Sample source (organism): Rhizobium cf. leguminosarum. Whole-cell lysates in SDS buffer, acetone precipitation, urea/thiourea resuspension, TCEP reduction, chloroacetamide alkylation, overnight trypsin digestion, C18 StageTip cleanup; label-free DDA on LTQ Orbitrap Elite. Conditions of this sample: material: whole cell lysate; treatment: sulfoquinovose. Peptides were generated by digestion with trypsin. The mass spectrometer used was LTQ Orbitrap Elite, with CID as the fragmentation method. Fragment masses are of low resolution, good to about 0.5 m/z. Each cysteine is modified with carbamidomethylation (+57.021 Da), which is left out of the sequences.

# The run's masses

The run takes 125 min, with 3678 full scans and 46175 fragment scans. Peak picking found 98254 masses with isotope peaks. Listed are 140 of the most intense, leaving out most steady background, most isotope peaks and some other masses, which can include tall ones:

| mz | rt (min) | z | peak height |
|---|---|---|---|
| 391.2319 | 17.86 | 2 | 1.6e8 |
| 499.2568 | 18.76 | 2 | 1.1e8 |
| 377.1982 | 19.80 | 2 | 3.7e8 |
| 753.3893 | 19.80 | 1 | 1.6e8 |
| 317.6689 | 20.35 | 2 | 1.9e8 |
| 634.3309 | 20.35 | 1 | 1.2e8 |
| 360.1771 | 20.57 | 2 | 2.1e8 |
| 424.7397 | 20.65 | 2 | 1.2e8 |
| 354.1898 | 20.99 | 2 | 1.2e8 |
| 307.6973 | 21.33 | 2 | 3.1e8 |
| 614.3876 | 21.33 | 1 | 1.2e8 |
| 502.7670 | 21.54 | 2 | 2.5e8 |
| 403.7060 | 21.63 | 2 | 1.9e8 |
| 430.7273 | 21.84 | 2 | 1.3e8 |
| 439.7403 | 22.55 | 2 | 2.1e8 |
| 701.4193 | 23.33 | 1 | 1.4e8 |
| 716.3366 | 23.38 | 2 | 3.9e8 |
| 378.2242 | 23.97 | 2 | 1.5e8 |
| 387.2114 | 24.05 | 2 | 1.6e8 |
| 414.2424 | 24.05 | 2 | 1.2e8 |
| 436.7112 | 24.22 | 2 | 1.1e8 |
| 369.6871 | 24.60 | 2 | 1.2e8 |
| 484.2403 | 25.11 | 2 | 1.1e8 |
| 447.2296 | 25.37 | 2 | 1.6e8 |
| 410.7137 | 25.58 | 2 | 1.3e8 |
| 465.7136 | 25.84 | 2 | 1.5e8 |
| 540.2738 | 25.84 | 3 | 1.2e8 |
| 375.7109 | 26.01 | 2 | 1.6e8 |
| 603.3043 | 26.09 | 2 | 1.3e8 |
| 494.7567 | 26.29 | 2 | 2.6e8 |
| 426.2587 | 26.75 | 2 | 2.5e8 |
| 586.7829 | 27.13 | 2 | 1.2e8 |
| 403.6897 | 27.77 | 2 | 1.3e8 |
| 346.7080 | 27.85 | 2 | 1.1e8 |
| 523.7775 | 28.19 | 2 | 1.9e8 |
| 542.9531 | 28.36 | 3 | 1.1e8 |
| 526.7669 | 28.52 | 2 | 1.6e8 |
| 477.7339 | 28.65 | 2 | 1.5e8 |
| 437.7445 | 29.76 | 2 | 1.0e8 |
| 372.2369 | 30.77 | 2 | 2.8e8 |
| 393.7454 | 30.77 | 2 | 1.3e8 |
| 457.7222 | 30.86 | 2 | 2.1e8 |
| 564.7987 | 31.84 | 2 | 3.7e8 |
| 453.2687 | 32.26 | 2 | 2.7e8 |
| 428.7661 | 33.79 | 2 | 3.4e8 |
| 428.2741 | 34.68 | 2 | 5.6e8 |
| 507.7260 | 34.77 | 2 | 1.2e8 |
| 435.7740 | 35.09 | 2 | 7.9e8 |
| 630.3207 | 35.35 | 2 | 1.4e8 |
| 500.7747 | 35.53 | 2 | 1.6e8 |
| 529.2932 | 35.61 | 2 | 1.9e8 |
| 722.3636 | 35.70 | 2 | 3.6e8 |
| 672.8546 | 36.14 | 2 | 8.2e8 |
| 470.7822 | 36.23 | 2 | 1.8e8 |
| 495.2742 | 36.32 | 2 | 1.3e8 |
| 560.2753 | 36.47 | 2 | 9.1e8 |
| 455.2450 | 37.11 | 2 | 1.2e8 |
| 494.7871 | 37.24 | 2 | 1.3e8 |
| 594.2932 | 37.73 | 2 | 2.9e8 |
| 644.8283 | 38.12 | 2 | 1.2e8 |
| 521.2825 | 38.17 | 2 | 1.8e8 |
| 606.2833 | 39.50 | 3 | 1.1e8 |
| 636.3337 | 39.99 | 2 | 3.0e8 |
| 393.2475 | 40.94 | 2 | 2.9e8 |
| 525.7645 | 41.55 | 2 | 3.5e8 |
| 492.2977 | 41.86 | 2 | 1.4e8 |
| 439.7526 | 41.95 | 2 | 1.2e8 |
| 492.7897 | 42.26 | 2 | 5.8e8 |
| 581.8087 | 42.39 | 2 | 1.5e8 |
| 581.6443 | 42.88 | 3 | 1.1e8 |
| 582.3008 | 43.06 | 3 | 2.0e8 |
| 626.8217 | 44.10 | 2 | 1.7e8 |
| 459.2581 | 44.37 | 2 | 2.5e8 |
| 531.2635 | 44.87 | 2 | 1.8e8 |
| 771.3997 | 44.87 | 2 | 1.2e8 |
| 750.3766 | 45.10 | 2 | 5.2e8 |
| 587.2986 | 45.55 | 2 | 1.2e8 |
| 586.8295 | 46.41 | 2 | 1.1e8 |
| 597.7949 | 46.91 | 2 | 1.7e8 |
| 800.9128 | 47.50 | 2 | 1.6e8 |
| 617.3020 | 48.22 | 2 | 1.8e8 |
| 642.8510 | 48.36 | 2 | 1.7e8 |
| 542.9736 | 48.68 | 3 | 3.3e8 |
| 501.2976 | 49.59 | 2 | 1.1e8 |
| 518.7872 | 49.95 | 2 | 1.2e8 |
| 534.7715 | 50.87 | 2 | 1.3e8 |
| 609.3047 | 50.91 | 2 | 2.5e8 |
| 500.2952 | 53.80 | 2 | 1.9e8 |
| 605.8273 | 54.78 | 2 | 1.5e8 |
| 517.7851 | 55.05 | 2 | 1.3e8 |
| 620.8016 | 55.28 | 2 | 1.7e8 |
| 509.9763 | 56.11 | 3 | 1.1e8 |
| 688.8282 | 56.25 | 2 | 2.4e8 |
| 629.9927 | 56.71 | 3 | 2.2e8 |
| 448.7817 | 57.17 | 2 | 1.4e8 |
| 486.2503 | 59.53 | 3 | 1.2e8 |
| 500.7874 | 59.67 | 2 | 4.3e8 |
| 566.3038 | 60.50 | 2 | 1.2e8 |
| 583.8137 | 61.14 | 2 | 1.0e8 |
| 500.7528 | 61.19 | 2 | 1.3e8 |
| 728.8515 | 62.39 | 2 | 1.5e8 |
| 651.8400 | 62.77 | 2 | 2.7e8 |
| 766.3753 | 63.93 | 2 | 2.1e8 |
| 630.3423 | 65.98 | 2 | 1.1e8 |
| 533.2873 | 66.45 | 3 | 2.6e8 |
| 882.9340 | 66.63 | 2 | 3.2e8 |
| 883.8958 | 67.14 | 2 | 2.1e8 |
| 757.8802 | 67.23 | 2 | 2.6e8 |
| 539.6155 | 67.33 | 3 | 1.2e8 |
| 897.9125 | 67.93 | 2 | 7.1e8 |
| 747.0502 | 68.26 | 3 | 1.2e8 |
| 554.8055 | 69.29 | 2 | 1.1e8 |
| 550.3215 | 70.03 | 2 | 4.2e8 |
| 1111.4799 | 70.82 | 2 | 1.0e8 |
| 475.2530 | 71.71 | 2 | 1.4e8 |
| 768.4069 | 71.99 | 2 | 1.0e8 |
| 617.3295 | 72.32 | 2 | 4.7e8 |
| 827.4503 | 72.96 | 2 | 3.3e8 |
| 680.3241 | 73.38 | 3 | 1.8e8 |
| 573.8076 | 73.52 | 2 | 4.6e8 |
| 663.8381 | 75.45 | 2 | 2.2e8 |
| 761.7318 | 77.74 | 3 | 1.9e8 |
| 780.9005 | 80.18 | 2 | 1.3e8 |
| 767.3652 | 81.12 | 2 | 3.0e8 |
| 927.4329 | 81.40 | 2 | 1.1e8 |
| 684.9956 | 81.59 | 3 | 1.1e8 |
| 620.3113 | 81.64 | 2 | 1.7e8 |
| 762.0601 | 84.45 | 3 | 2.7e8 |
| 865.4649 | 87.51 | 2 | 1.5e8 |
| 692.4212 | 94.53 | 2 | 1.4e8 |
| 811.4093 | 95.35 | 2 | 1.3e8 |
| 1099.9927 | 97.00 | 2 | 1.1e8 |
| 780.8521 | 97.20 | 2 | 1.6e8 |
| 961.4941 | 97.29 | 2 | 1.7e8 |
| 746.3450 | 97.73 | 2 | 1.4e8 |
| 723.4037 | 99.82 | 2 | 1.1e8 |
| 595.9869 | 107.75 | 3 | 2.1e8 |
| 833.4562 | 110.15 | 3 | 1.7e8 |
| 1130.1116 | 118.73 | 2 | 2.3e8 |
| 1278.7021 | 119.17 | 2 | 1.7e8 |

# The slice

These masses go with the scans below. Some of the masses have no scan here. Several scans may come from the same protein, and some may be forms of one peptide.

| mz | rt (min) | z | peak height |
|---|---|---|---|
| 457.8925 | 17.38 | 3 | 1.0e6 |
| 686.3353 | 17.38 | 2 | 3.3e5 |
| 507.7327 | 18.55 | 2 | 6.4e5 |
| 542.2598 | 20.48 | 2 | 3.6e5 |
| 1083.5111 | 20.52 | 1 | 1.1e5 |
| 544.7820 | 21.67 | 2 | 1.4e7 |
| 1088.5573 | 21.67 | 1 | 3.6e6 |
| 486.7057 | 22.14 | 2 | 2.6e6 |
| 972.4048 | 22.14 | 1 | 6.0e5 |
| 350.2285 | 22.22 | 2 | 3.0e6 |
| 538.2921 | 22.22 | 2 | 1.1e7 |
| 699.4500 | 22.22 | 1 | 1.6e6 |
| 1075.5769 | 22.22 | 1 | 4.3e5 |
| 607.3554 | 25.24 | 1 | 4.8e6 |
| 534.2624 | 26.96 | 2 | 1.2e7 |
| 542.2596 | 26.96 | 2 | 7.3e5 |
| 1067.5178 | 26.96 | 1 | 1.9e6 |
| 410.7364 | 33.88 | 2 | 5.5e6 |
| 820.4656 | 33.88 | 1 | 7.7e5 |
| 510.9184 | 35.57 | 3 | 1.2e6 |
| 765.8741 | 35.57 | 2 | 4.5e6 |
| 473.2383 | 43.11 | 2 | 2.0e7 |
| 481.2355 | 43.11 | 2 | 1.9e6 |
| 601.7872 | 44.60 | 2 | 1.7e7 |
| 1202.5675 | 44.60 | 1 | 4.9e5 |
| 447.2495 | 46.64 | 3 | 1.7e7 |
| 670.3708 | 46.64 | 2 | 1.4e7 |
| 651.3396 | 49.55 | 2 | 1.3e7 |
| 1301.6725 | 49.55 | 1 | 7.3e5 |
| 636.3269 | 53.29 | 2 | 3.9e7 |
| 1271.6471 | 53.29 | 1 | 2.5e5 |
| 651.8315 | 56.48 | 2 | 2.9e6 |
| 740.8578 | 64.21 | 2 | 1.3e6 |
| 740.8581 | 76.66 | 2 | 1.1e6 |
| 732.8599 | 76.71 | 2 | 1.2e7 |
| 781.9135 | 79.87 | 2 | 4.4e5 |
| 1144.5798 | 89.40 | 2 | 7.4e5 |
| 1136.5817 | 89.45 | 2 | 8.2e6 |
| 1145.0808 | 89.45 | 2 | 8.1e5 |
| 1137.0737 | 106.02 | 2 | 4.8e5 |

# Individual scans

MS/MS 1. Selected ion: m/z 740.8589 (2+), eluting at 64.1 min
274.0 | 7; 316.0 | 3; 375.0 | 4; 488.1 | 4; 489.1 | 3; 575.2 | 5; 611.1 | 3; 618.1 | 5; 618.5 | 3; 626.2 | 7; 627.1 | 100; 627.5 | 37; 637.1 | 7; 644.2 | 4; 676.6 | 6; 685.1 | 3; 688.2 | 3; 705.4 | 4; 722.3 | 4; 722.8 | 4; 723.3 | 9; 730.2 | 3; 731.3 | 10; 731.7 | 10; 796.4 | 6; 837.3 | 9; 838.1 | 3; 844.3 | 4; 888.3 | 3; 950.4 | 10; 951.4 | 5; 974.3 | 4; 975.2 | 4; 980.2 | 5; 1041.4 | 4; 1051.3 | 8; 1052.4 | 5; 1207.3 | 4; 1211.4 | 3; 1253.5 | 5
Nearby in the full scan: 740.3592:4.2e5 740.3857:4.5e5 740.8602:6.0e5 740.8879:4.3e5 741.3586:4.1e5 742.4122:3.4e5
Explained peaks:
  274.0 y2
  626.2 b7-18
  627.1 y11^2
  637.1 y5
  644.2 b7
  705.4 y13^2
  731.3 b8
  731.7 p-18^2
  837.3 y7
  838.1 y7 iso1
  844.3 b9
  1041.4 y9
  1207.3 b12
  1253.5 y11
Peptide candidates:
1. AGVPDGFSITM[Oxidation]DVR	0.99
Protein: ABC transporter substrate-binding protein (HLI17_05565, A0A7Y2W421, Rhizobium laguerreae)

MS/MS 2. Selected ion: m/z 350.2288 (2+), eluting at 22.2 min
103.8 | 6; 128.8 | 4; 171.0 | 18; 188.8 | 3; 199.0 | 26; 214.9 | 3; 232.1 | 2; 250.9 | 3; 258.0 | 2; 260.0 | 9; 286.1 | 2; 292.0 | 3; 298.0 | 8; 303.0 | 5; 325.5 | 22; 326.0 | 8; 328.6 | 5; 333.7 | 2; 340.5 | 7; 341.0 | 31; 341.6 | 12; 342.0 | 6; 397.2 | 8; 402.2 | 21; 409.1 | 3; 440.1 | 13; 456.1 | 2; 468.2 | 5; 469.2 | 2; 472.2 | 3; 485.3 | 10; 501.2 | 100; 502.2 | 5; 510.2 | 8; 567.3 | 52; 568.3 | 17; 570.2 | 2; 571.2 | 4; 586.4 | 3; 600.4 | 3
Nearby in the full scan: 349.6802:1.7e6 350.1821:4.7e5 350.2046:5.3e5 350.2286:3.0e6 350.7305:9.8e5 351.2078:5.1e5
Explained peaks:
  171.0 a2
  199.0 b2
  214.9 y2-17
  232.1 y2
  286.1 y3-17
  298.0 b3
  303.0 y3
  341.0 p-18^2
  397.2 b4
  402.2 y4
  468.2 b5
  469.2 b5 iso1
  501.2 y5
  502.2 y5 iso1
  600.4 y6
Peptide candidates:
1. VVVVAGR	0.98
Protein: Antifreeze protein (A4A59_05155, A0A154I7S0, Rhizobium leguminosarum)

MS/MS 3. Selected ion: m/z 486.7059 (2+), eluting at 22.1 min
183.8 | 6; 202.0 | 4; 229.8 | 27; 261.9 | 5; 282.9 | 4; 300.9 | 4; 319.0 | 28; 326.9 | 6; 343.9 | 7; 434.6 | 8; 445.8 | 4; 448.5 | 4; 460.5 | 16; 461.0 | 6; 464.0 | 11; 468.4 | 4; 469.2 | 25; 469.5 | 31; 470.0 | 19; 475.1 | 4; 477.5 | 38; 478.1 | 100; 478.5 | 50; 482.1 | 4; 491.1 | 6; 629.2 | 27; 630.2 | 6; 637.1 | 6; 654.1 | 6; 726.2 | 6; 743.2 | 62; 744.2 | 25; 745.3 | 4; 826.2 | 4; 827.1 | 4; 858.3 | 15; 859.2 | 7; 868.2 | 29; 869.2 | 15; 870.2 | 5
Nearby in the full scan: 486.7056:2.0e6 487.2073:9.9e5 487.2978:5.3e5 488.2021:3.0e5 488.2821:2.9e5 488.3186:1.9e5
Explained peaks:
  202.0 a2
  229.8 b2
  261.9 y2
  319.0 y3
  326.9 b3-17
  343.9 b3
  464.0 y4-18
  478.1 p-18^2
  478.5 p-17^2
  482.1 y4
  491.1 b4
  629.2 y5
  630.2 y5 iso1
  637.1 b5-17
  654.1 b5
  726.2 y6-17
  743.2 y6
  744.2 y6 iso1
  826.2 b7
  858.3 y7
  859.2 y7 iso1
Peptide candidates:
1. NDNFYGDK	0.99
Protein: ABC transporter substrate-binding protein (HLI17_05565, A0A7Y2W421, Rhizobium laguerreae)

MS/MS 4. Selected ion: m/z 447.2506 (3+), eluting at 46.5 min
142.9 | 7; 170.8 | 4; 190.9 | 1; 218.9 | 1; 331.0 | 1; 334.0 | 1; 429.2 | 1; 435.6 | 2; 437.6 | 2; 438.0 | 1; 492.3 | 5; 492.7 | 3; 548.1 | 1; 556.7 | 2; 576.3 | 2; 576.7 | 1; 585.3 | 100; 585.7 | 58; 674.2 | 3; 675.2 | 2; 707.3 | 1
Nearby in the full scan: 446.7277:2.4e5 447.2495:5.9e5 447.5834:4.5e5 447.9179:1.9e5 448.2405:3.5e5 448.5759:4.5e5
Explained peaks:
  435.6 y7^2
  585.3 y10^2
Peptide candidates:
1. GIGEIHQTFLPK	0.90
Protein: ABC transporter substrate-binding protein (HLI17_05565, A0A7Y2W421, Rhizobium laguerreae)

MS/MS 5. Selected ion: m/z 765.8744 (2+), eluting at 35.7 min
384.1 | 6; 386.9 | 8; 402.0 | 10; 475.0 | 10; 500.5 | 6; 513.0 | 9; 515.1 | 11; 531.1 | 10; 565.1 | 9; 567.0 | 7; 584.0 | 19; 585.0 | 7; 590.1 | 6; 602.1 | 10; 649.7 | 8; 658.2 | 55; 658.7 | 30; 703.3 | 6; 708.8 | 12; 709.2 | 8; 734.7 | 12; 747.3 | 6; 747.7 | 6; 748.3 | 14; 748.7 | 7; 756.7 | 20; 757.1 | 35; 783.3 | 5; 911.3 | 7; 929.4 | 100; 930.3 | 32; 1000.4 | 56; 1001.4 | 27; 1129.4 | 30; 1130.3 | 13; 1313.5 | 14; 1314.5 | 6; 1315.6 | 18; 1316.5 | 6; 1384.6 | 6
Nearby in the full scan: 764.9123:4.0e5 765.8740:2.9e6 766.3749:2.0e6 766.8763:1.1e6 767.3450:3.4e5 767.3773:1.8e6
Explained peaks:
  384.1 b3-18
  402.0 b3
  475.0 y4
  500.5 y9^2
  513.0 b4-18
  531.1 b4
  565.1 y10^2
  584.0 b5-18
  590.1 y5
  602.1 b5
  658.2 y11^2
  703.3 y6
  708.8 y12^2
  757.1 p-18^2
  911.3 y8-18
  929.4 y8
  930.3 y8 iso1
  1000.4 y9
  1001.4 y9 iso1
  1129.4 y10
  1130.3 y10 iso1
  1313.5 b11
  1314.5 b11 iso1
  1315.6 y11
  1316.5 y11 iso1
  1384.6 b12
Peptide candidates:
1. NTWEAPELDKEAK	0.99
Protein: ABC transporter substrate-binding protein (HLI17_05565, A0A7Y2W421, Rhizobium laguerreae)

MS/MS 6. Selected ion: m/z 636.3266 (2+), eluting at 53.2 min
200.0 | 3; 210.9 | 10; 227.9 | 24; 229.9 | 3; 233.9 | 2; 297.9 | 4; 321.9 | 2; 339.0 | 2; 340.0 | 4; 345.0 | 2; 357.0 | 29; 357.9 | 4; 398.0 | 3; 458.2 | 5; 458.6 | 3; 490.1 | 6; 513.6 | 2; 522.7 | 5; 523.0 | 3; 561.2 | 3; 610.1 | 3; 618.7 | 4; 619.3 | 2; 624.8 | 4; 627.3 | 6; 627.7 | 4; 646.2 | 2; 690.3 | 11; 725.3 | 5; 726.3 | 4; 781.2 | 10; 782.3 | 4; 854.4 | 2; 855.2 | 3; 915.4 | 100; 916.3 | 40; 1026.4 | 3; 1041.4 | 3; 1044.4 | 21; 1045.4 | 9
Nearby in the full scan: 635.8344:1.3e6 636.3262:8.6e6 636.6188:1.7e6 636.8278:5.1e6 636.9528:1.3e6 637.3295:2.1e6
Explained peaks:
  200.0 a2
  210.9 b2-17
  227.9 b2
  233.9 y2
  339.0 b3-18
  340.0 b3-17
  357.0 b3
  357.9 b3 iso1
  458.2 y9^2
  522.7 y10^2
  627.3 p-18^2
  646.2 y6
  854.4 b8
  915.4 y9
  916.3 y9 iso1
  1026.4 y10-18
  1044.4 y10
  1045.4 y10 iso1
Peptide candidates:
1. NLEPGDLDAISK	0.90
Protein: ABC transporter substrate-binding protein (HLI17_05565, A0A7Y2W421, Rhizobium laguerreae)

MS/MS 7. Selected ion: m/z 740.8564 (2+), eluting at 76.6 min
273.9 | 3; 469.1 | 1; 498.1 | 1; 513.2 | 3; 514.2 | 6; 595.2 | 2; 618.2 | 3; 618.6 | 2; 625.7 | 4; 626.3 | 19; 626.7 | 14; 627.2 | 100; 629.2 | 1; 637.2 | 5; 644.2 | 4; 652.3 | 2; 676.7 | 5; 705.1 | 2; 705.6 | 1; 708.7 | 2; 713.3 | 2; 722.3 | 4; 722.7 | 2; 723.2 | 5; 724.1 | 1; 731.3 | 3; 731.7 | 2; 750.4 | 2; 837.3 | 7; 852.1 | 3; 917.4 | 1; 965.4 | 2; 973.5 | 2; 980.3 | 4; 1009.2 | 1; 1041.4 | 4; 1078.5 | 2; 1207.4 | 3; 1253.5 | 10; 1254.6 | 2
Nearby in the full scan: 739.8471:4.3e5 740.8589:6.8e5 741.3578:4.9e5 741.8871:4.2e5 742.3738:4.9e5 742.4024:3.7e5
Same precursor as scan 1, but 12 min later. Recurring here: that scan's b7, b8, b12, y5, y7, y9, y11 and y11^2.
Explained peaks:
  618.2 y11-18^2
  626.3 b7-18
  627.2 y11^2
  637.2 y5
  644.2 b7
  676.7 y12^2
  713.3 b8-18
  731.3 b8
  731.7 p-18^2
  837.3 y7
  1041.4 y9
  1207.4 b12
  1253.5 y11
  1254.6 y11 iso1
Peptide candidates:
1. AGVPDGFSITM[Oxidation]DVR	0.99
Protein: ABC transporter substrate-binding protein (HLI17_05565, A0A7Y2W421, Rhizobium laguerreae)

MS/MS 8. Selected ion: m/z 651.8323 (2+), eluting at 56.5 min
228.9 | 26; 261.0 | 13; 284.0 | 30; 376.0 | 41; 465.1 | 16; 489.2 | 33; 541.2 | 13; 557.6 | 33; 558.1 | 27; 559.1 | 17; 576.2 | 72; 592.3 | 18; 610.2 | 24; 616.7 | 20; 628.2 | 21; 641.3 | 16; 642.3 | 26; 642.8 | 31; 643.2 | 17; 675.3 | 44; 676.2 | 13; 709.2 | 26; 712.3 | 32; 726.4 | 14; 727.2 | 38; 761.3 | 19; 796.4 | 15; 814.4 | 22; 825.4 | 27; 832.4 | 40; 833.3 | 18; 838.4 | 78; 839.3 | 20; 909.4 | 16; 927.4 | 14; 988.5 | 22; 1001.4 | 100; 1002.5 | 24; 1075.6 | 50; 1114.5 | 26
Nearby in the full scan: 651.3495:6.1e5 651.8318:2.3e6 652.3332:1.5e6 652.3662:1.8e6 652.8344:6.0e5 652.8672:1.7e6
Explained peaks:
  261.0 y2
  284.0 b3-18
  376.0 y3
  465.1 b4
  489.2 y4
  557.6 y9^2
  576.2 y5
  610.2 b5-18
  628.2 b5
  642.8 p-18^2
  675.3 y6
  676.2 y6 iso1
  709.2 b6-18
  727.2 b6
  796.4 b7-18
  814.4 b7
  838.4 y7
  839.3 y7 iso1
  909.4 b8-18
  927.4 b8
  1001.4 y8
  1002.5 y8 iso1
  1114.5 y9
Peptide candidates:
1. STIYYVSLN[Deamidated]NK	0.65
2. STIYYVSLNN[Deamidated]K	0.35
Protein: ABC transporter substrate-binding protein (HLI17_05565, A0A7Y2W421, Rhizobium laguerreae)

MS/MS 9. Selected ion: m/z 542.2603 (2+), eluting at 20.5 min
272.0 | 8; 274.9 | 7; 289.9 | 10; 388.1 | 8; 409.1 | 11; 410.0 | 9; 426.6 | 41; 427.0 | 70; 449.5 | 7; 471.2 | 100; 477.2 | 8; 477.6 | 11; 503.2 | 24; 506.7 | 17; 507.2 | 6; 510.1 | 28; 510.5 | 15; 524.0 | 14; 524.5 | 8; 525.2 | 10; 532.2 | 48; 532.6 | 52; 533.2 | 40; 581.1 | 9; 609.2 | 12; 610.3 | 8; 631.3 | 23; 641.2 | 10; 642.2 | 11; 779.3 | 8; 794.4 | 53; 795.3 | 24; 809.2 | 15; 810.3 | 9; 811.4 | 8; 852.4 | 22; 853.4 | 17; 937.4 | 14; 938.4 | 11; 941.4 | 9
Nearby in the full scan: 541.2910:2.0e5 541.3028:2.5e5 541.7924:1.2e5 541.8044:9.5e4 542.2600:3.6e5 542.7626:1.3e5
Explained peaks:
  272.0 b3-18
  274.9 y2
  289.9 b3
  388.1 y3
  471.2 y7^2
  503.2 y4
  506.7 y8^2
  581.1 b5
  631.3 y5
  794.4 y6
  795.3 y6 iso1
  809.2 b7
  810.3 b7 iso1
  937.4 b8
  941.4 y7
Peptide candidates:
1. AAM[Oxidation]YQDIQK	0.99
Protein: ABC transporter substrate-binding protein (HLI17_05565, A0A7Y2W421, Rhizobium laguerreae)

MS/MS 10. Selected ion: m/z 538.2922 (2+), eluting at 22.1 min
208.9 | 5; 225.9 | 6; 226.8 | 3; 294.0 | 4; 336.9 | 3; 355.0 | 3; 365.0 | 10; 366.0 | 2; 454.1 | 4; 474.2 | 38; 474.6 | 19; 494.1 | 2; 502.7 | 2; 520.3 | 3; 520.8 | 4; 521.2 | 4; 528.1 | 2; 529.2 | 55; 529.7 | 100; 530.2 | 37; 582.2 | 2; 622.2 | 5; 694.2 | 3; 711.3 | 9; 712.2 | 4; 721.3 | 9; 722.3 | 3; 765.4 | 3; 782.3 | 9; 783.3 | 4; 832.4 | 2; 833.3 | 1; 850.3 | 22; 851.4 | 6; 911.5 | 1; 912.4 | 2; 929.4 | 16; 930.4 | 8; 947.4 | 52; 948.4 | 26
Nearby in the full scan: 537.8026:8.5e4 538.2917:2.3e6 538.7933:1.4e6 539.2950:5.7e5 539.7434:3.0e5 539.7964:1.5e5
Explained peaks:
  225.9 b2
  294.0 y2
  336.9 b3-18
  355.0 b3
  365.0 y3
  366.0 y3 iso1
  454.1 b4
  474.2 y8^2
  494.1 y4
  529.7 p-18^2
  582.2 b5
  622.2 y5
  694.2 b6-17
  711.3 b6
  712.2 b6 iso1
  721.3 y6
  722.3 y6 iso1
  765.4 b7-17
  782.3 b7
  783.3 b7 iso1
  850.3 y7
  851.4 y7 iso1
  929.4 b8
  947.4 y8
  948.4 y8 iso1
Peptide candidates:
1. KPEVQEAFK	0.99
Protein: ABC transporter substrate-binding protein (HLI17_05565, A0A7Y2W421, Rhizobium laguerreae)

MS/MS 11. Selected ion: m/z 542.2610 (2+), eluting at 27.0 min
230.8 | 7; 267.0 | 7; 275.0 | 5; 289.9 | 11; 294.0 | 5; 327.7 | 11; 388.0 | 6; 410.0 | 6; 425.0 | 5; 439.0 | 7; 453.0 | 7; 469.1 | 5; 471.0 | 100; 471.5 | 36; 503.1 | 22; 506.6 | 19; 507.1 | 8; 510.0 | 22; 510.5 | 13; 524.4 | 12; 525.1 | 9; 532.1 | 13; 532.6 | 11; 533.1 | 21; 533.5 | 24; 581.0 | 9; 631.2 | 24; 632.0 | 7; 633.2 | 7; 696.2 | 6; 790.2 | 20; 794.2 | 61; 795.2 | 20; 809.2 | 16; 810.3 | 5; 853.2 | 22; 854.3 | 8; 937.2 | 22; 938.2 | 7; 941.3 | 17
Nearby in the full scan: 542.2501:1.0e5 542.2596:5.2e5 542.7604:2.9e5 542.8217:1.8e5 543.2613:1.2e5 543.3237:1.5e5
The same precursor as scan 9, but 6 min later. The peaks in common include that scan's y2, y3, y4, y5, y6, y7, y7^2 and y8^2.
Explained peaks:
  275.0 y2
  289.9 b3
  388.0 y3
  425.0 a4
  453.0 b4
  471.0 y7^2
  503.1 y4
  506.6 y8^2
  533.1 p-18^2
  581.0 b5
  631.2 y5
  632.0 y5 iso1
  696.2 b6
  794.2 y6
  795.2 y6 iso1
  809.2 b7
  810.3 b7 iso1
  937.2 b8
  938.2 b8 iso1
  941.3 y7
Peptide candidates:
1. AAM[Oxidation]YQDIQK	0.99
Protein: ABC transporter substrate-binding protein (HLI17_05565, A0A7Y2W421, Rhizobium laguerreae)

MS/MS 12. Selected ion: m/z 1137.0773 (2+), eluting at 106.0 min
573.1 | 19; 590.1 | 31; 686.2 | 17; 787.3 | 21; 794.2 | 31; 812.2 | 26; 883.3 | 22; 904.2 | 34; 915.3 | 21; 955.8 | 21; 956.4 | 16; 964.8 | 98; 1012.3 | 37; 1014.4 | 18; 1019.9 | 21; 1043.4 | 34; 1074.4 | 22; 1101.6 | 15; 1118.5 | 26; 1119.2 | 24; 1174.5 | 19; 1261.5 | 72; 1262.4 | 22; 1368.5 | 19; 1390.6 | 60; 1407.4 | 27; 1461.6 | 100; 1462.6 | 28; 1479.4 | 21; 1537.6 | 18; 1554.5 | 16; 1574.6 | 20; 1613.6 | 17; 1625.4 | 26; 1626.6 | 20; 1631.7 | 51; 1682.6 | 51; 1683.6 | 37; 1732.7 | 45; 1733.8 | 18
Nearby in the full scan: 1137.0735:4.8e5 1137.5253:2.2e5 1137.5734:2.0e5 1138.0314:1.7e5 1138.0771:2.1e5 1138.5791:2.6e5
Explained peaks:
  573.1 y6
  686.2 y7
  787.3 y8
  794.2 b8-18
  812.2 b8
  883.3 b9
  915.3 y9
  964.8 y19^2
  1012.3 b10
  1019.9 y20-18^2
  1043.4 y10
  1174.5 y11
  1261.5 y12
  1262.4 y12 iso1
  1390.6 y13
  1461.6 y14
  1462.6 y14 iso1
  1574.6 y15
  1631.7 y16
  1682.6 b16-18
  1683.6 b16-18 iso1
  1732.7 y17
  1733.8 y17 iso1
Peptide candidates:
1. N[Deamidated]TQPVTGIAESMQQTLAQAGVK	0.60
2. NTQ[Deamidated]PVTGIAESMQQTLAQAGVK	0.35
Protein: ABC transporter substrate-binding protein (HLI17_05565, A0A7Y2W421, Rhizobium laguerreae)

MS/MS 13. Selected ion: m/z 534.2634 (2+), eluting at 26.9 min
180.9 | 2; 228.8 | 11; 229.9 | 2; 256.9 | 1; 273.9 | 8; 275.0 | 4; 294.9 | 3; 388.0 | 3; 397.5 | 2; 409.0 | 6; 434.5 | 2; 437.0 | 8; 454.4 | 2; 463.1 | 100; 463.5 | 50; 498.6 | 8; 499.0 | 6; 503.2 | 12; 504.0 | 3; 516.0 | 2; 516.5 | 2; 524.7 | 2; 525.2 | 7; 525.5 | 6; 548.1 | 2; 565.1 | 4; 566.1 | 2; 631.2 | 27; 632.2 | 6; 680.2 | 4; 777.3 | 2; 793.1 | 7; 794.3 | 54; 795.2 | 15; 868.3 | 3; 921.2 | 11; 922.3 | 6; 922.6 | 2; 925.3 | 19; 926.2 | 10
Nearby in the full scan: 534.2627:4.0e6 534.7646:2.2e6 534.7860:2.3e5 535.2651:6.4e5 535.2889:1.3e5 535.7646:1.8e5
Compared with scan 9, this peptide measures about 15.99 Da lighter. Recurring here: scan 9's y2, y3, y4, y5 and y6. Shifted by that mass: scan 9's b3 to 273.9, b5 to 565.1, b7 to 793.1, b8 to 921.2, y7 to 925.3.
Explained peaks:
  273.9 b3
  275.0 y2
  388.0 y3
  409.0 a4
  437.0 b4
  463.1 y7^2
  498.6 y8^2
  503.2 y4
  504.0 y4 iso1
  525.2 p-18^2
  548.1 b5-17
  565.1 b5
  566.1 b5 iso1
  631.2 y5
  632.2 y5 iso1
  680.2 b6
  777.3 y6-17
  793.1 b7
  794.3 y6
  795.2 y6 iso1
  921.2 b8
  922.3 b8 iso1
  925.3 y7
  926.2 y7 iso1
Peptide candidates:
1. AAMYQDIQK	0.99
Protein: ABC transporter substrate-binding protein (HLI17_05565, A0A7Y2W421, Rhizobium laguerreae)

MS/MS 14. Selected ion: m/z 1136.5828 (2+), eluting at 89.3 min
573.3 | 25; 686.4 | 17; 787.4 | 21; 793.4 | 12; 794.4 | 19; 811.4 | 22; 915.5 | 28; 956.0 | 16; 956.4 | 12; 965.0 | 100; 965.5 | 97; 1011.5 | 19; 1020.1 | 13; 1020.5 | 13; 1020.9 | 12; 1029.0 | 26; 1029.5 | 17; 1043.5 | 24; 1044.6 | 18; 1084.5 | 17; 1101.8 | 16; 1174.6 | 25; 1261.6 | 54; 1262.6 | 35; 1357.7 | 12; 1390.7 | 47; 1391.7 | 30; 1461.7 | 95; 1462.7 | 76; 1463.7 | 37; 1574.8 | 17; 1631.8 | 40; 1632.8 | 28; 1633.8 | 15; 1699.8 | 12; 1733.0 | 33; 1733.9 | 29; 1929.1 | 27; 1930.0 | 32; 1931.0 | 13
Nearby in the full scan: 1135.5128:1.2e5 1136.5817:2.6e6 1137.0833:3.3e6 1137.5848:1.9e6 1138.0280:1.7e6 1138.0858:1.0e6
Explained peaks:
  573.3 y6
  686.4 y7
  787.4 y8
  793.4 b8-18
  794.4 b8-17
  811.4 b8
  915.5 y9
  956.0 y19-18^2
  965.0 y19^2
  1011.5 b10
  1020.1 y20-18^2
  1029.0 y20^2
  1043.5 y10
  1044.6 y10 iso1
  1174.6 y11
  1261.6 y12
  1262.6 y12 iso1
  1357.7 b13
  1390.7 y13
  1391.7 y13 iso1
  1461.7 y14
  1462.7 y14 iso1
  1574.8 y15
  1631.8 y16
  1632.8 y16 iso1
  1699.8 b16
  1733.0 y17
  1733.9 y17 iso1
  1929.1 y19
  1930.0 y19 iso1
Peptide candidates:
1. NTQPVTGIAESMQQTLAQAGVK	0.99
Protein: ABC transporter substrate-binding protein (HLI17_05565, A0A7Y2W421, Rhizobium laguerreae)

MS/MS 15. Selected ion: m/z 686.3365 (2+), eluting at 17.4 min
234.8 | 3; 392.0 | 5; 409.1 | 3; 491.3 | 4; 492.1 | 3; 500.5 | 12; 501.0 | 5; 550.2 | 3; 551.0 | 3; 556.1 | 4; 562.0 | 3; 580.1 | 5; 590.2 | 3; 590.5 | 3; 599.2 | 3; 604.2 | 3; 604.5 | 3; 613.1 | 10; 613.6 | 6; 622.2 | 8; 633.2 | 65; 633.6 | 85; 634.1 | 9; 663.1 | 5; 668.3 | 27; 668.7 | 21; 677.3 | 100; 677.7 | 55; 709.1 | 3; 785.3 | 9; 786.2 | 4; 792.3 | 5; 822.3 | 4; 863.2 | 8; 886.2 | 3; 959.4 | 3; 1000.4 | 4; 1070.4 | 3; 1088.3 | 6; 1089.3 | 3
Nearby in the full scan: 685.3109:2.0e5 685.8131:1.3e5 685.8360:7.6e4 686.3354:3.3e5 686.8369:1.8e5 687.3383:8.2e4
Explained peaks:
  500.5 y8^2
  550.2 y4
  580.1 b5
  613.1 b10^2 or y10-18^2
  622.2 y10^2
  677.3 p-18^2
  709.1 b6
  792.3 y6
  822.3 b7
  863.2 y7
  959.4 b8
  1000.4 y8
  1070.4 b9-18
  1088.3 b9
  1089.3 b9 iso1
Peptide candidates:
1. ELEHAELHEHK	0.99
Protein: ATP synthase epsilon chain (atpC, A0A179BZ37, Rhizobium leguminosarum)

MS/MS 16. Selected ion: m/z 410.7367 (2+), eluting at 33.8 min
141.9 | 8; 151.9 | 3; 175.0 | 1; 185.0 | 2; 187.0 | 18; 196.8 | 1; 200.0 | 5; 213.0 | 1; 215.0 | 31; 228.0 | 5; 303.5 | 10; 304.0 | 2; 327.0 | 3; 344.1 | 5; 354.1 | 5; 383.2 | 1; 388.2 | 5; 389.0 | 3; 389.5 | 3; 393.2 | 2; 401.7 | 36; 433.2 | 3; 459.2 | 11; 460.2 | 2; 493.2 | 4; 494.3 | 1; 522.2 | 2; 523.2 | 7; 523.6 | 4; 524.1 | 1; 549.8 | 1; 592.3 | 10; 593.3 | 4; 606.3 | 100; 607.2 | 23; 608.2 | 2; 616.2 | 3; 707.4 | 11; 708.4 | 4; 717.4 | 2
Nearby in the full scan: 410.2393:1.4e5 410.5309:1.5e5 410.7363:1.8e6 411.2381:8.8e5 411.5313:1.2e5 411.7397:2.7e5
Explained peaks:
  187.0 a2
  215.0 b2
  303.5 y5^2
  344.1 b3-18
  354.1 y6^2
  388.2 y3
  401.7 p-18^2
  433.2 b4
  459.2 y4
  460.2 y4 iso1
  606.3 y5
  607.2 y5 iso1
  707.4 y6
  708.4 y6 iso1
Peptide candidates:
1. ITFANVR	0.95
Protein: Antifreeze protein (A4A59_05155, A0A154I7S0, Rhizobium leguminosarum)

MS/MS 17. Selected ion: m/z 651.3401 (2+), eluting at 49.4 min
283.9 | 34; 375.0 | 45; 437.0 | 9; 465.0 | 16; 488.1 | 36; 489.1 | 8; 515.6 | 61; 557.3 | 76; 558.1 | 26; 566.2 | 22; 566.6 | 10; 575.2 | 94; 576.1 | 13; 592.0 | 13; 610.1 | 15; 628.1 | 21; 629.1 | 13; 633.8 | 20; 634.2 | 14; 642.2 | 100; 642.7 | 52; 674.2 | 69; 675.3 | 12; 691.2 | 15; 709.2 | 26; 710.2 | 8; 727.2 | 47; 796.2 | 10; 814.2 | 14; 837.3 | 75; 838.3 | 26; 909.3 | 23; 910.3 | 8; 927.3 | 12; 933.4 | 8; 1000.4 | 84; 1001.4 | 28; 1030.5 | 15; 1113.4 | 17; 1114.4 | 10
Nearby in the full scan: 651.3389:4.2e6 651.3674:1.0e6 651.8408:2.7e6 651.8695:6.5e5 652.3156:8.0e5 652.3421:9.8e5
Explained peaks:
  375.0 y3
  437.0 a4
  465.0 b4
  488.1 y4
  489.1 y4 iso1
  557.3 y9^2
  575.2 y5
  576.1 y5 iso1
  610.1 b5-18
  628.1 b5
  642.2 p-18^2
  674.2 y6
  675.3 y6 iso1
  709.2 b6-18
  727.2 b6
  796.2 b7-18
  814.2 b7
  837.3 y7
  838.3 y7 iso1
  909.3 b8-18
  910.3 b8-18 iso1
  927.3 b8
  1000.4 y8
  1001.4 y8 iso1
  1113.4 y9
  1114.4 y9 iso1
Peptide candidates:
1. STIYYVSLNNK	0.99
Protein: ABC transporter substrate-binding protein (HLI17_05565, A0A7Y2W421, Rhizobium laguerreae)

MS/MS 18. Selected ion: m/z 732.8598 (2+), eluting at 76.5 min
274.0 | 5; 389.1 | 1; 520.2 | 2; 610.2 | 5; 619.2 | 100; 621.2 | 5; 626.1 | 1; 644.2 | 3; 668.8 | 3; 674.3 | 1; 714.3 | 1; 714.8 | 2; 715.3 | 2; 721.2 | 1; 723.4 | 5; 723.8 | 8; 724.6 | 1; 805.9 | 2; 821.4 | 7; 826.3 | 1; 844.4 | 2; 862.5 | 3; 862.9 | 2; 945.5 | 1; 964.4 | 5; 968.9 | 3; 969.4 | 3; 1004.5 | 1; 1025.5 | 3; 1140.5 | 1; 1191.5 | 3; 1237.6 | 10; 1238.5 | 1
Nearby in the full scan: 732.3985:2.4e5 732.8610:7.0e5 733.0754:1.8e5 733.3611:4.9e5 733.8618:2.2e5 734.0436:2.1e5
Compared with scan 7, this peptide measures about 15.99 Da lighter. Shared peaks include scan 7's b7. Moved by the same mass: scan 7's b12 to 1191.5, y5 to 621.2, y7 to 821.4, y9 to 1025.5, y11 to 1237.6.
Explained peaks:
  274.0 y2
  389.1 y3
  520.2 y4
  619.2 y11^2
  621.2 y5
  644.2 b7
  668.8 y12^2
  723.8 p-18^2
  821.4 y7
  844.4 b9
  1025.5 y9
  1191.5 b12
  1237.6 y11
  1238.5 y11 iso1
Peptide candidates:
1. AGVPDGFSITMDVR	0.99
Protein: ABC transporter substrate-binding protein (HLI17_05565, A0A7Y2W421, Rhizobium laguerreae)

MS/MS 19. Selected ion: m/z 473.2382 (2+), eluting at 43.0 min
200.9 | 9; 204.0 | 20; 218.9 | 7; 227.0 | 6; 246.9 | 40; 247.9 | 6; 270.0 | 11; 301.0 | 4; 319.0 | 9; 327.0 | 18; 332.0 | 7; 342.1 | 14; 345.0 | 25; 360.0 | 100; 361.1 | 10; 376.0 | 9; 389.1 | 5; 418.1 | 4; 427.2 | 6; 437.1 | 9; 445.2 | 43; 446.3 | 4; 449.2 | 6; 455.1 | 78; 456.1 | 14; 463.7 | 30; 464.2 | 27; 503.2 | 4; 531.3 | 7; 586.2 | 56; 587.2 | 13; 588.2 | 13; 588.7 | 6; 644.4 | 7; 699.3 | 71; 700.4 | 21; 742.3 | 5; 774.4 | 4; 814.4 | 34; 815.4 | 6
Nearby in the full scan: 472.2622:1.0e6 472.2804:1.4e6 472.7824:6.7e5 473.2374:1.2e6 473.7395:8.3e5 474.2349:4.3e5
Explained peaks:
  204.0 y2
  218.9 a2
  246.9 b2
  301.0 y3-18
  319.0 y3
  332.0 a3
  342.1 b3-18
  360.0 b3
  361.1 b3 iso1
  376.0 y4
  455.1 b4-18
  464.2 p-18^2
  586.2 y6
  587.2 y6 iso1
  699.3 y7
  700.4 y7 iso1
  742.3 b7
  814.4 y8
  815.4 y8 iso1
Peptide candidates:
1. MDIIPGDGK	0.98
Protein: ABC transporter substrate-binding protein (HLI17_05565, A0A7Y2W421, Rhizobium laguerreae)

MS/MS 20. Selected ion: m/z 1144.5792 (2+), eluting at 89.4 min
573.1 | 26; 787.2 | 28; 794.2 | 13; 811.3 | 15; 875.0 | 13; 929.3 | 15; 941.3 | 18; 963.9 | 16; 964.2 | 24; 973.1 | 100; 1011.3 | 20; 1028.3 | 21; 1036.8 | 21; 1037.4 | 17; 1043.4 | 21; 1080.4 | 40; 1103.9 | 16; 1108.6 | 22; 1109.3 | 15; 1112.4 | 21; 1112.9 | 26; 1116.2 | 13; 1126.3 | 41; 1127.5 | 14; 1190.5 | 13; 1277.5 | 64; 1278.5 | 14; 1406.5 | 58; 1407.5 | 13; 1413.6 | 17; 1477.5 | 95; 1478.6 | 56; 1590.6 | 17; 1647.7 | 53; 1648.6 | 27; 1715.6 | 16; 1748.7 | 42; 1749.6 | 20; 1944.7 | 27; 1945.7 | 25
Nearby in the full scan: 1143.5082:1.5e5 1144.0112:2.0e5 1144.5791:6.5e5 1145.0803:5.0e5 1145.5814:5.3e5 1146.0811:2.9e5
Compared with scan 14, this peptide measures about 15.99 Da heavier. Shared peaks include scan 14's b8, b10, y6 and y10. Shifted by that mass: scan 14's b16 to 1715.6, y11 to 1190.5, y12 to 1277.5, y13 to 1406.5, y14 to 1477.5.
Explained peaks:
  573.1 y6
  794.2 b8-17
  811.3 b8
  875.0 y17^2
  963.9 y19-18^2
  973.1 y19^2
  1011.3 b10
  1036.8 y20^2
  1043.4 y10
  1080.4 b11-18
  1190.5 y11
  1277.5 y12
  1278.5 y12 iso1
  1406.5 y13
  1407.5 y13 iso1
  1477.5 y14
  1478.6 y14 iso1
  1590.6 y15
  1647.7 y16
  1648.6 y16 iso1
  1715.6 b16
  1748.7 y17
  1749.6 y17 iso1
  1944.7 y19
  1945.7 y19 iso1
Peptide candidates:
1. NTQPVTGIAESM[Oxidation]QQTLAQAGVK	0.99
Protein: ABC transporter substrate-binding protein (HLI17_05565, A0A7Y2W421, Rhizobium laguerreae)

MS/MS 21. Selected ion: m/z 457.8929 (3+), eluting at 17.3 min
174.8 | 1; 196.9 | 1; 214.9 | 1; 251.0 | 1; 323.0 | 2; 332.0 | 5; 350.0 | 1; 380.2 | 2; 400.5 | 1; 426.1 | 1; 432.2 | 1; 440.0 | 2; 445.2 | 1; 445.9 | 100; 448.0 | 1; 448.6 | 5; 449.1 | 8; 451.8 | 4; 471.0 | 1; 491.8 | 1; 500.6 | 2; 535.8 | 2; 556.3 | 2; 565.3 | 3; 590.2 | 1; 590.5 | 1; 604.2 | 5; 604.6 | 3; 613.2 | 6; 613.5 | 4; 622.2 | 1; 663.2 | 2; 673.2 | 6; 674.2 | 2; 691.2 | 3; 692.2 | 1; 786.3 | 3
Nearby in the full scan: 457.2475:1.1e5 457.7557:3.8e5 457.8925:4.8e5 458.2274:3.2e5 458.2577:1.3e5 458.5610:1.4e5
Explained peaks:
  535.8 b9-18^2
  565.3 y9^2
Peptide candidates:
1. ELEHAELHEHK	0.99
Protein: ATP synthase epsilon chain (atpC, A0A179BZ37, Rhizobium leguminosarum)

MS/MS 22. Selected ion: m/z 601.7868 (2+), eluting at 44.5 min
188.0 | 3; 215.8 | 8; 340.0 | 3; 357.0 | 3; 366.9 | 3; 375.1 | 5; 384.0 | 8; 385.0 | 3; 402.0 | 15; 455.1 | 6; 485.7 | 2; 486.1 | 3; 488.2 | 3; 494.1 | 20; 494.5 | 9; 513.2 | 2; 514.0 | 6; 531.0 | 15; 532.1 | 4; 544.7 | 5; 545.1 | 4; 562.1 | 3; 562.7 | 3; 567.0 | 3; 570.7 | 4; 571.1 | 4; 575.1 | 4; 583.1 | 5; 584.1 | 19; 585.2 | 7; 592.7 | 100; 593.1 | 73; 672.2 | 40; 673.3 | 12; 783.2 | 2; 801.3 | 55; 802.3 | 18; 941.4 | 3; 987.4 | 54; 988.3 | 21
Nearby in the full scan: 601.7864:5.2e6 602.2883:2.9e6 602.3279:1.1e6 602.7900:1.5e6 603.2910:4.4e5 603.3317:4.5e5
Relative to scan 5, the neutral mass is about 328.18 Da lighter. Recurring here: that scan's b3 and b4. Shifted by that mass, divided by the ion's charge: that scan's y6 to 375.1 (y3 here), y9 to 672.2 (y6 here), y10 to 801.3 (y7 here), y11 to 987.4 (y8 here), y11^2 to 494.1 (y8^2 here).
Explained peaks:
  188.0 a2
  357.0 y3-18
  375.1 y3
  384.0 b3-18
  402.0 b3
  486.1 y4-18
  494.1 y8^2
  513.2 b4-18
  514.0 b4-17
  531.0 b4
  532.1 b4 iso1
  544.7 y9^2
  583.1 y5-18
  584.1 b5-18
  592.7 p-18^2
  672.2 y6
  673.3 y6 iso1
  783.2 y7-18
  801.3 y7
  802.3 y7 iso1
  941.4 b8
  987.4 y8
  988.3 y8 iso1
Peptide candidates:
1. NTWEAPELDK	0.99
Protein: ABC transporter substrate-binding protein (HLI17_05565, A0A7Y2W421, Rhizobium laguerreae)

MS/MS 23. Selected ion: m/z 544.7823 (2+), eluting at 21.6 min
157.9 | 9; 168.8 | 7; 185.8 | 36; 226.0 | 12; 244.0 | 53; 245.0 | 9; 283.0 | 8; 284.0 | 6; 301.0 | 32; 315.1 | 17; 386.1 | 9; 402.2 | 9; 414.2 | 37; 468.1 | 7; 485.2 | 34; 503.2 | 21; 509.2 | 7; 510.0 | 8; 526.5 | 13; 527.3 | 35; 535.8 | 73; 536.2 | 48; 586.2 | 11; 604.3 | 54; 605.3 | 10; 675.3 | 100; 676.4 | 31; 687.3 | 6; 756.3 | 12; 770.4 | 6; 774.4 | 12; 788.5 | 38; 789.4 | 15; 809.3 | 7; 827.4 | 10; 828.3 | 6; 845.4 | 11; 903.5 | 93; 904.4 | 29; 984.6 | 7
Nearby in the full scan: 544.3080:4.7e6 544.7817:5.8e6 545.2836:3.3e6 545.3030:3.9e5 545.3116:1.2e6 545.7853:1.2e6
Explained peaks:
  244.0 y2
  283.0 b3-18
  301.0 b3
  315.1 y3
  386.1 a4
  402.2 y4
  414.2 b4
  468.1 b5-17
  485.2 b5
  503.2 y5
  535.8 p-18^2
  586.2 b6
  604.3 y6
  605.3 y6 iso1
  675.3 y7
  676.4 y7 iso1
  687.3 b7
  756.3 b8-18
  770.4 y8-18
  774.4 b8
  788.5 y8
  789.4 y8 iso1
  827.4 b9-18
  845.4 b9
  903.5 y9
  904.4 y9 iso1
Peptide candidates:
1. NADLATTSAPK	0.99
Protein: ABC transporter substrate-binding protein (HLI17_05565, A0A7Y2W421, Rhizobium laguerreae)

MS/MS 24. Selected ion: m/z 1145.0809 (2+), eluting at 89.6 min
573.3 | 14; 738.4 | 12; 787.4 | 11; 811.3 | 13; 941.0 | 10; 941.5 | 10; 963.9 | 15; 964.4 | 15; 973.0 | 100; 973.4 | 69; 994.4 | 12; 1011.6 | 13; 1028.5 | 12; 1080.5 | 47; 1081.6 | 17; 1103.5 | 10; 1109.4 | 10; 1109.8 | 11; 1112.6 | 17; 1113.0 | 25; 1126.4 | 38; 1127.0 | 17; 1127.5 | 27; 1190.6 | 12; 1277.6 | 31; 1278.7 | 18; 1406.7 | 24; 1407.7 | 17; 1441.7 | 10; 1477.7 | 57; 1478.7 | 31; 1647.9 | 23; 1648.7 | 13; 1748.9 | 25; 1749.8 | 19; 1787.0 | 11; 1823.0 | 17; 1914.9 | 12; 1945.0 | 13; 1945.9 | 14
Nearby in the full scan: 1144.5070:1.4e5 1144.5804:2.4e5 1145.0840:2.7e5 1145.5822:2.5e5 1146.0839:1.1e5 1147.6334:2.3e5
Explained peaks:
  573.3 y6
  787.4 y8
  811.3 b8
  973.0 y19^2
  994.4 b10-17
  1011.6 b10
  1080.5 b11-18
  1081.6 b11-18 iso1
  1190.6 y11
  1277.6 y12
  1278.7 y12 iso1
  1406.7 y13
  1407.7 y13 iso1
  1477.7 y14
  1478.7 y14 iso1
  1647.9 y16
  1648.7 y16 iso1
  1748.9 y17
  1749.8 y17 iso1
  1787.0 b17
  1914.9 b18
  1945.0 y19
  1945.9 y19 iso1
Peptide candidates:
1. NTQPVTGIAESM[Oxidation]QQTLAQAGVK picked at isotope +1	0.99
Protein: ABC transporter substrate-binding protein (HLI17_05565, A0A7Y2W421, Rhizobium laguerreae)

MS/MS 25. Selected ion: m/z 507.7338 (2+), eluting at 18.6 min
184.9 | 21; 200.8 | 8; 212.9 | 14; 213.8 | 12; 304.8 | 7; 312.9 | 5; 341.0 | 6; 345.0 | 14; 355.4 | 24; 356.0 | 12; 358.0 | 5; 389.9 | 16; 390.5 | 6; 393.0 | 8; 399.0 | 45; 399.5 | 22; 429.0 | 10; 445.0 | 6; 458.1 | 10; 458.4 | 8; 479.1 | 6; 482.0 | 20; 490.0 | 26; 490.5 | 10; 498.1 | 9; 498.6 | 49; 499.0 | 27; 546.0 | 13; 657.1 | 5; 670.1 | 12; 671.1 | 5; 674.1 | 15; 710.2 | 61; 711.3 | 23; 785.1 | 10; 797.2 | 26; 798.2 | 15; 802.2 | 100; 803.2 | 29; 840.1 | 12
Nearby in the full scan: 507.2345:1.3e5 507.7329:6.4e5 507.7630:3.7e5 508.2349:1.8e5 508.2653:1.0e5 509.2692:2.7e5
Explained peaks:
  200.8 b2-17
  304.8 b3
  345.0 y3
  355.4 y6^2
  399.0 y7^2
  479.1 y8^2
  482.0 y4
  498.6 p-18^2
  670.1 b6
  671.1 b6 iso1
  710.2 y6
  711.3 y6 iso1
  797.2 y7
  798.2 y7 iso1
  840.1 b8
Peptide candidates:
1. GCSPMHAVR	0.99
Protein: Antifreeze protein (A4A59_05155, A0A154I7S0, Rhizobium leguminosarum)

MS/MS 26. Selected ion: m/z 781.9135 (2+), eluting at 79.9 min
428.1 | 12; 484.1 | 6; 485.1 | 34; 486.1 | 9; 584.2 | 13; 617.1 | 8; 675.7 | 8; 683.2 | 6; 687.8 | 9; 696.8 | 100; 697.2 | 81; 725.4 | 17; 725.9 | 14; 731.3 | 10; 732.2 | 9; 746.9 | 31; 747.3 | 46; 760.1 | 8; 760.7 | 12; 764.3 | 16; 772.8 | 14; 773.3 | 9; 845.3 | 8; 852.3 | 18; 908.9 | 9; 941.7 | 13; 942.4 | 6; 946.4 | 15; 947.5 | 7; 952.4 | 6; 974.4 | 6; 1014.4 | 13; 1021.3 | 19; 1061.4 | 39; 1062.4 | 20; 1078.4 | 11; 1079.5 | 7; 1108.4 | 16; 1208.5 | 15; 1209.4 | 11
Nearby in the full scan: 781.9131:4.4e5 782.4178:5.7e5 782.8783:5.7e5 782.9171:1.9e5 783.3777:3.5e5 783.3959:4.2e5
Explained peaks:
  428.1 y4
  484.1 b5-18
  485.1 y5
  486.1 y5 iso1
  584.2 y6
  617.1 b6
  687.8 y13-18^2
  696.8 y13^2
  725.4 y14^2
  731.3 y7
  772.8 p-18^2
  845.3 y8
  946.4 y9
  947.5 y9 iso1
  1061.4 y10
  1062.4 y10 iso1
  1078.4 b10
  1079.5 b10 iso1
  1208.5 y11
  1209.4 y11 iso1
Peptide candidates:
1. LGPSFDTNFVGPIAK	0.99
Protein: ABC transporter substrate-binding protein (HLI17_05565, A0A7Y2W421, Rhizobium laguerreae)

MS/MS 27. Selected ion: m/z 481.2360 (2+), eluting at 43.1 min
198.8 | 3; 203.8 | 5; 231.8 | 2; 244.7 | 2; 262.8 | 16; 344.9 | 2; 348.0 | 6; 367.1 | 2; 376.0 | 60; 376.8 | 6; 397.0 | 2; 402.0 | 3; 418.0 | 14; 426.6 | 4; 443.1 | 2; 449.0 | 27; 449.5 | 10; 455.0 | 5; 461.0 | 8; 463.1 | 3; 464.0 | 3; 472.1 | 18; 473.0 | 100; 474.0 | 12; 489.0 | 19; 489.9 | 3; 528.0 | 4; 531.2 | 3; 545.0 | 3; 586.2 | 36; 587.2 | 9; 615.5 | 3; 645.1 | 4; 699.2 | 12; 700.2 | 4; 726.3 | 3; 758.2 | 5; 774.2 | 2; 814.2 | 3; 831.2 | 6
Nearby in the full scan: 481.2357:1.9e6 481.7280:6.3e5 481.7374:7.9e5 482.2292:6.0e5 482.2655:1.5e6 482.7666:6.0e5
Against scan 19, this peptide measures about 16.00 Da heavier. Shared peaks include scan 19's y2, y6, y7 and y8. Shifted by that mass: that scan's b2 to 262.8, b7 to 758.2.
Explained peaks:
  203.8 y2
  262.8 b2
  348.0 a3
  376.0 y4 or b3
  455.0 y5-18
  461.0 a4
  472.1 p-18^2
  473.0 y5
  474.0 y5 iso1
  489.0 b4
  489.9 b4 iso1
  586.2 y6
  587.2 y6 iso1
  699.2 y7
  700.2 y7 iso1
  758.2 b7
  814.2 y8
Peptide candidates:
1. M[Oxidation]DIIPGDGK	0.99
Protein: ABC transporter substrate-binding protein (HLI17_05565, A0A7Y2W421, Rhizobium laguerreae)

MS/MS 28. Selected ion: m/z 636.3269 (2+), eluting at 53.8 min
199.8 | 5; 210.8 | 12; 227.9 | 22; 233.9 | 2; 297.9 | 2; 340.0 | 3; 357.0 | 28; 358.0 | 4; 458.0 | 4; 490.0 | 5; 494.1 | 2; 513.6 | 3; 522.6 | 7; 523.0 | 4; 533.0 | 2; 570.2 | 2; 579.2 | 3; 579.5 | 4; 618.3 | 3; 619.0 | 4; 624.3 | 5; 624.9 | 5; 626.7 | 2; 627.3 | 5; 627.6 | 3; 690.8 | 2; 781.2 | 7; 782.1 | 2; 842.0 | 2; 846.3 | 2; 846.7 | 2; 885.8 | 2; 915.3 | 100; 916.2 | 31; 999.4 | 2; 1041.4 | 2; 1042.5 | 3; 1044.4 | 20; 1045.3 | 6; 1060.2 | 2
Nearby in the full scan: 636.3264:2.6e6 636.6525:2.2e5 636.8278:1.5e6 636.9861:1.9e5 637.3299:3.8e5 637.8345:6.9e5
Same precursor as scan 6. Shared peaks include that scan's b2, b3, y2, y9, y10 and y10^2.
Explained peaks:
  199.8 a2
  210.8 b2-17
  227.9 b2
  233.9 y2
  340.0 b3-17
  357.0 b3
  358.0 b3 iso1
  494.1 b5-17
  522.6 y10^2
  533.0 y5
  579.2 y11^2
  627.3 p-18^2
  915.3 y9
  916.2 y9 iso1
  1044.4 y10
  1045.3 y10 iso1
Peptide candidates:
1. NLEPGDLDAISK	0.99
Protein: ABC transporter substrate-binding protein (HLI17_05565, A0A7Y2W421, Rhizobium laguerreae)

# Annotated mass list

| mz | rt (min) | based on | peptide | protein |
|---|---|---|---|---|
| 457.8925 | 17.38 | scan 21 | ELEHAELHEHK | atpC |
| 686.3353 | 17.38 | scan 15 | ELEHAELHEHK | atpC |
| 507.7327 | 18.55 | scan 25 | GCSPMHAVR | Antifreeze protein (A0A154I7S0) |
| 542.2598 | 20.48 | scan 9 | AAM[Oxidation]YQDIQK | ABC transporter substrate-binding protein (A0A7Y2W421) |
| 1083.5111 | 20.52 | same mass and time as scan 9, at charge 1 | AAM[Oxidation]YQDIQK | ABC transporter substrate-binding protein (A0A7Y2W421) |
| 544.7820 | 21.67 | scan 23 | NADLATTSAPK | ABC transporter substrate-binding protein (A0A7Y2W421) |
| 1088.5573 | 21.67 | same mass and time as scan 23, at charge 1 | NADLATTSAPK | ABC transporter substrate-binding protein (A0A7Y2W421) |
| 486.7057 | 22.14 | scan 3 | NDNFYGDK | ABC transporter substrate-binding protein (A0A7Y2W421) |
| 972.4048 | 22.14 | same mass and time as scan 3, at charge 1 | NDNFYGDK | ABC transporter substrate-binding protein (A0A7Y2W421) |
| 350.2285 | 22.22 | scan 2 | VVVVAGR | Antifreeze protein (A0A154I7S0) |
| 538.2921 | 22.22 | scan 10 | KPEVQEAFK | ABC transporter substrate-binding protein (A0A7Y2W421) |
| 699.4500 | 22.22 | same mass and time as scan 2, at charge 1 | VVVVAGR | Antifreeze protein (A0A154I7S0) |
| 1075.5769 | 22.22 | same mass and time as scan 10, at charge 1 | KPEVQEAFK | ABC transporter substrate-binding protein (A0A7Y2W421) |
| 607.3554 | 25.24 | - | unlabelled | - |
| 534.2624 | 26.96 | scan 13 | AAMYQDIQK | ABC transporter substrate-binding protein (A0A7Y2W421) |
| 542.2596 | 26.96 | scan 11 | AAM[Oxidation]YQDIQK | ABC transporter substrate-binding protein (A0A7Y2W421) |
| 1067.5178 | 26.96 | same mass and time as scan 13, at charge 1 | AAMYQDIQK | ABC transporter substrate-binding protein (A0A7Y2W421) |
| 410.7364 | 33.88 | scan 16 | ITFANVR | Antifreeze protein (A0A154I7S0) |
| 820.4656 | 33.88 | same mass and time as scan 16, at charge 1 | ITFANVR | Antifreeze protein (A0A154I7S0) |
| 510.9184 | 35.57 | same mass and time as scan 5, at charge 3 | NTWEAPELDKEAK | ABC transporter substrate-binding protein (A0A7Y2W421) |
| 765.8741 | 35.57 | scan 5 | NTWEAPELDKEAK | ABC transporter substrate-binding protein (A0A7Y2W421) |
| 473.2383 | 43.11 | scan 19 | MDIIPGDGK | ABC transporter substrate-binding protein (A0A7Y2W421) |
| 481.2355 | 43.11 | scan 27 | M[Oxidation]DIIPGDGK | ABC transporter substrate-binding protein (A0A7Y2W421) |
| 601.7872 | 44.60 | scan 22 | NTWEAPELDK | ABC transporter substrate-binding protein (A0A7Y2W421) |
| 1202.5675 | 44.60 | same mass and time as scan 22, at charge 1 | NTWEAPELDK | ABC transporter substrate-binding protein (A0A7Y2W421) |
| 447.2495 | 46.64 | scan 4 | GIGEIHQTFLPK | ABC transporter substrate-binding protein (A0A7Y2W421) |
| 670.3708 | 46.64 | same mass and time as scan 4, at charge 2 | GIGEIHQTFLPK | ABC transporter substrate-binding protein (A0A7Y2W421) |
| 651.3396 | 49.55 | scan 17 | STIYYVSLNNK | ABC transporter substrate-binding protein (A0A7Y2W421) |
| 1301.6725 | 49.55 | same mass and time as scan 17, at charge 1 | STIYYVSLNNK | ABC transporter substrate-binding protein (A0A7Y2W421) |
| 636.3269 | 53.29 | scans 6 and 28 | NLEPGDLDAISK | ABC transporter substrate-binding protein (A0A7Y2W421) |
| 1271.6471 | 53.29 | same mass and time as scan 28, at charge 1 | NLEPGDLDAISK | ABC transporter substrate-binding protein (A0A7Y2W421) |
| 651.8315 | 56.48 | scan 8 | STIYYVSLN[Deamidated]NK (site uncertain) | ABC transporter substrate-binding protein (A0A7Y2W421) |
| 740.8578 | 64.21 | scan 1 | AGVPDGFSITM[Oxidation]DVR | ABC transporter substrate-binding protein (A0A7Y2W421) |
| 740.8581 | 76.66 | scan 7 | AGVPDGFSITM[Oxidation]DVR | ABC transporter substrate-binding protein (A0A7Y2W421) |
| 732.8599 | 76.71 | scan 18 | AGVPDGFSITMDVR | ABC transporter substrate-binding protein (A0A7Y2W421) |
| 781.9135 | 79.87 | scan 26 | LGPSFDTNFVGPIAK | ABC transporter substrate-binding protein (A0A7Y2W421) |
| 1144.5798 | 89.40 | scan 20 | NTQPVTGIAESM[Oxidation]QQTLAQAGVK | ABC transporter substrate-binding protein (A0A7Y2W421) |
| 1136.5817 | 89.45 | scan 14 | NTQPVTGIAESMQQTLAQAGVK | ABC transporter substrate-binding protein (A0A7Y2W421) |
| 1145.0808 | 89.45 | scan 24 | NTQPVTGIAESM[Oxidation]QQTLAQAGVK picked at isotope +1 | ABC transporter substrate-binding protein (A0A7Y2W421) |
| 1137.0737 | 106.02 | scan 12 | N[Deamidated]TQPVTGIAESMQQTLAQAGVK (site uncertain) | ABC transporter substrate-binding protein (A0A7Y2W421) |

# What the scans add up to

- Scans 1, 3, 4, 5, 6, 7, 8, 9, 10, 11, 12, 13, 14, 17, 18, 19, 20, 22, 23, 24, 26, 27 and 28: 13 peptides of ABC transporter substrate-binding protein (HLI17_05565, A0A7Y2W421, Rhizobium laguerreae). These scans cover residues 240-247, 278-311, 317-325, 340-351, 376-420, 471-483, 495-503 and 532-546 of its 547 residues.
- Scans 2, 16 and 25: 3 peptides of Antifreeze protein (A4A59_05155, A0A154I7S0, Rhizobium leguminosarum). These scans cover residues 47-55, 74-80 and 88-94 of its 101 residues.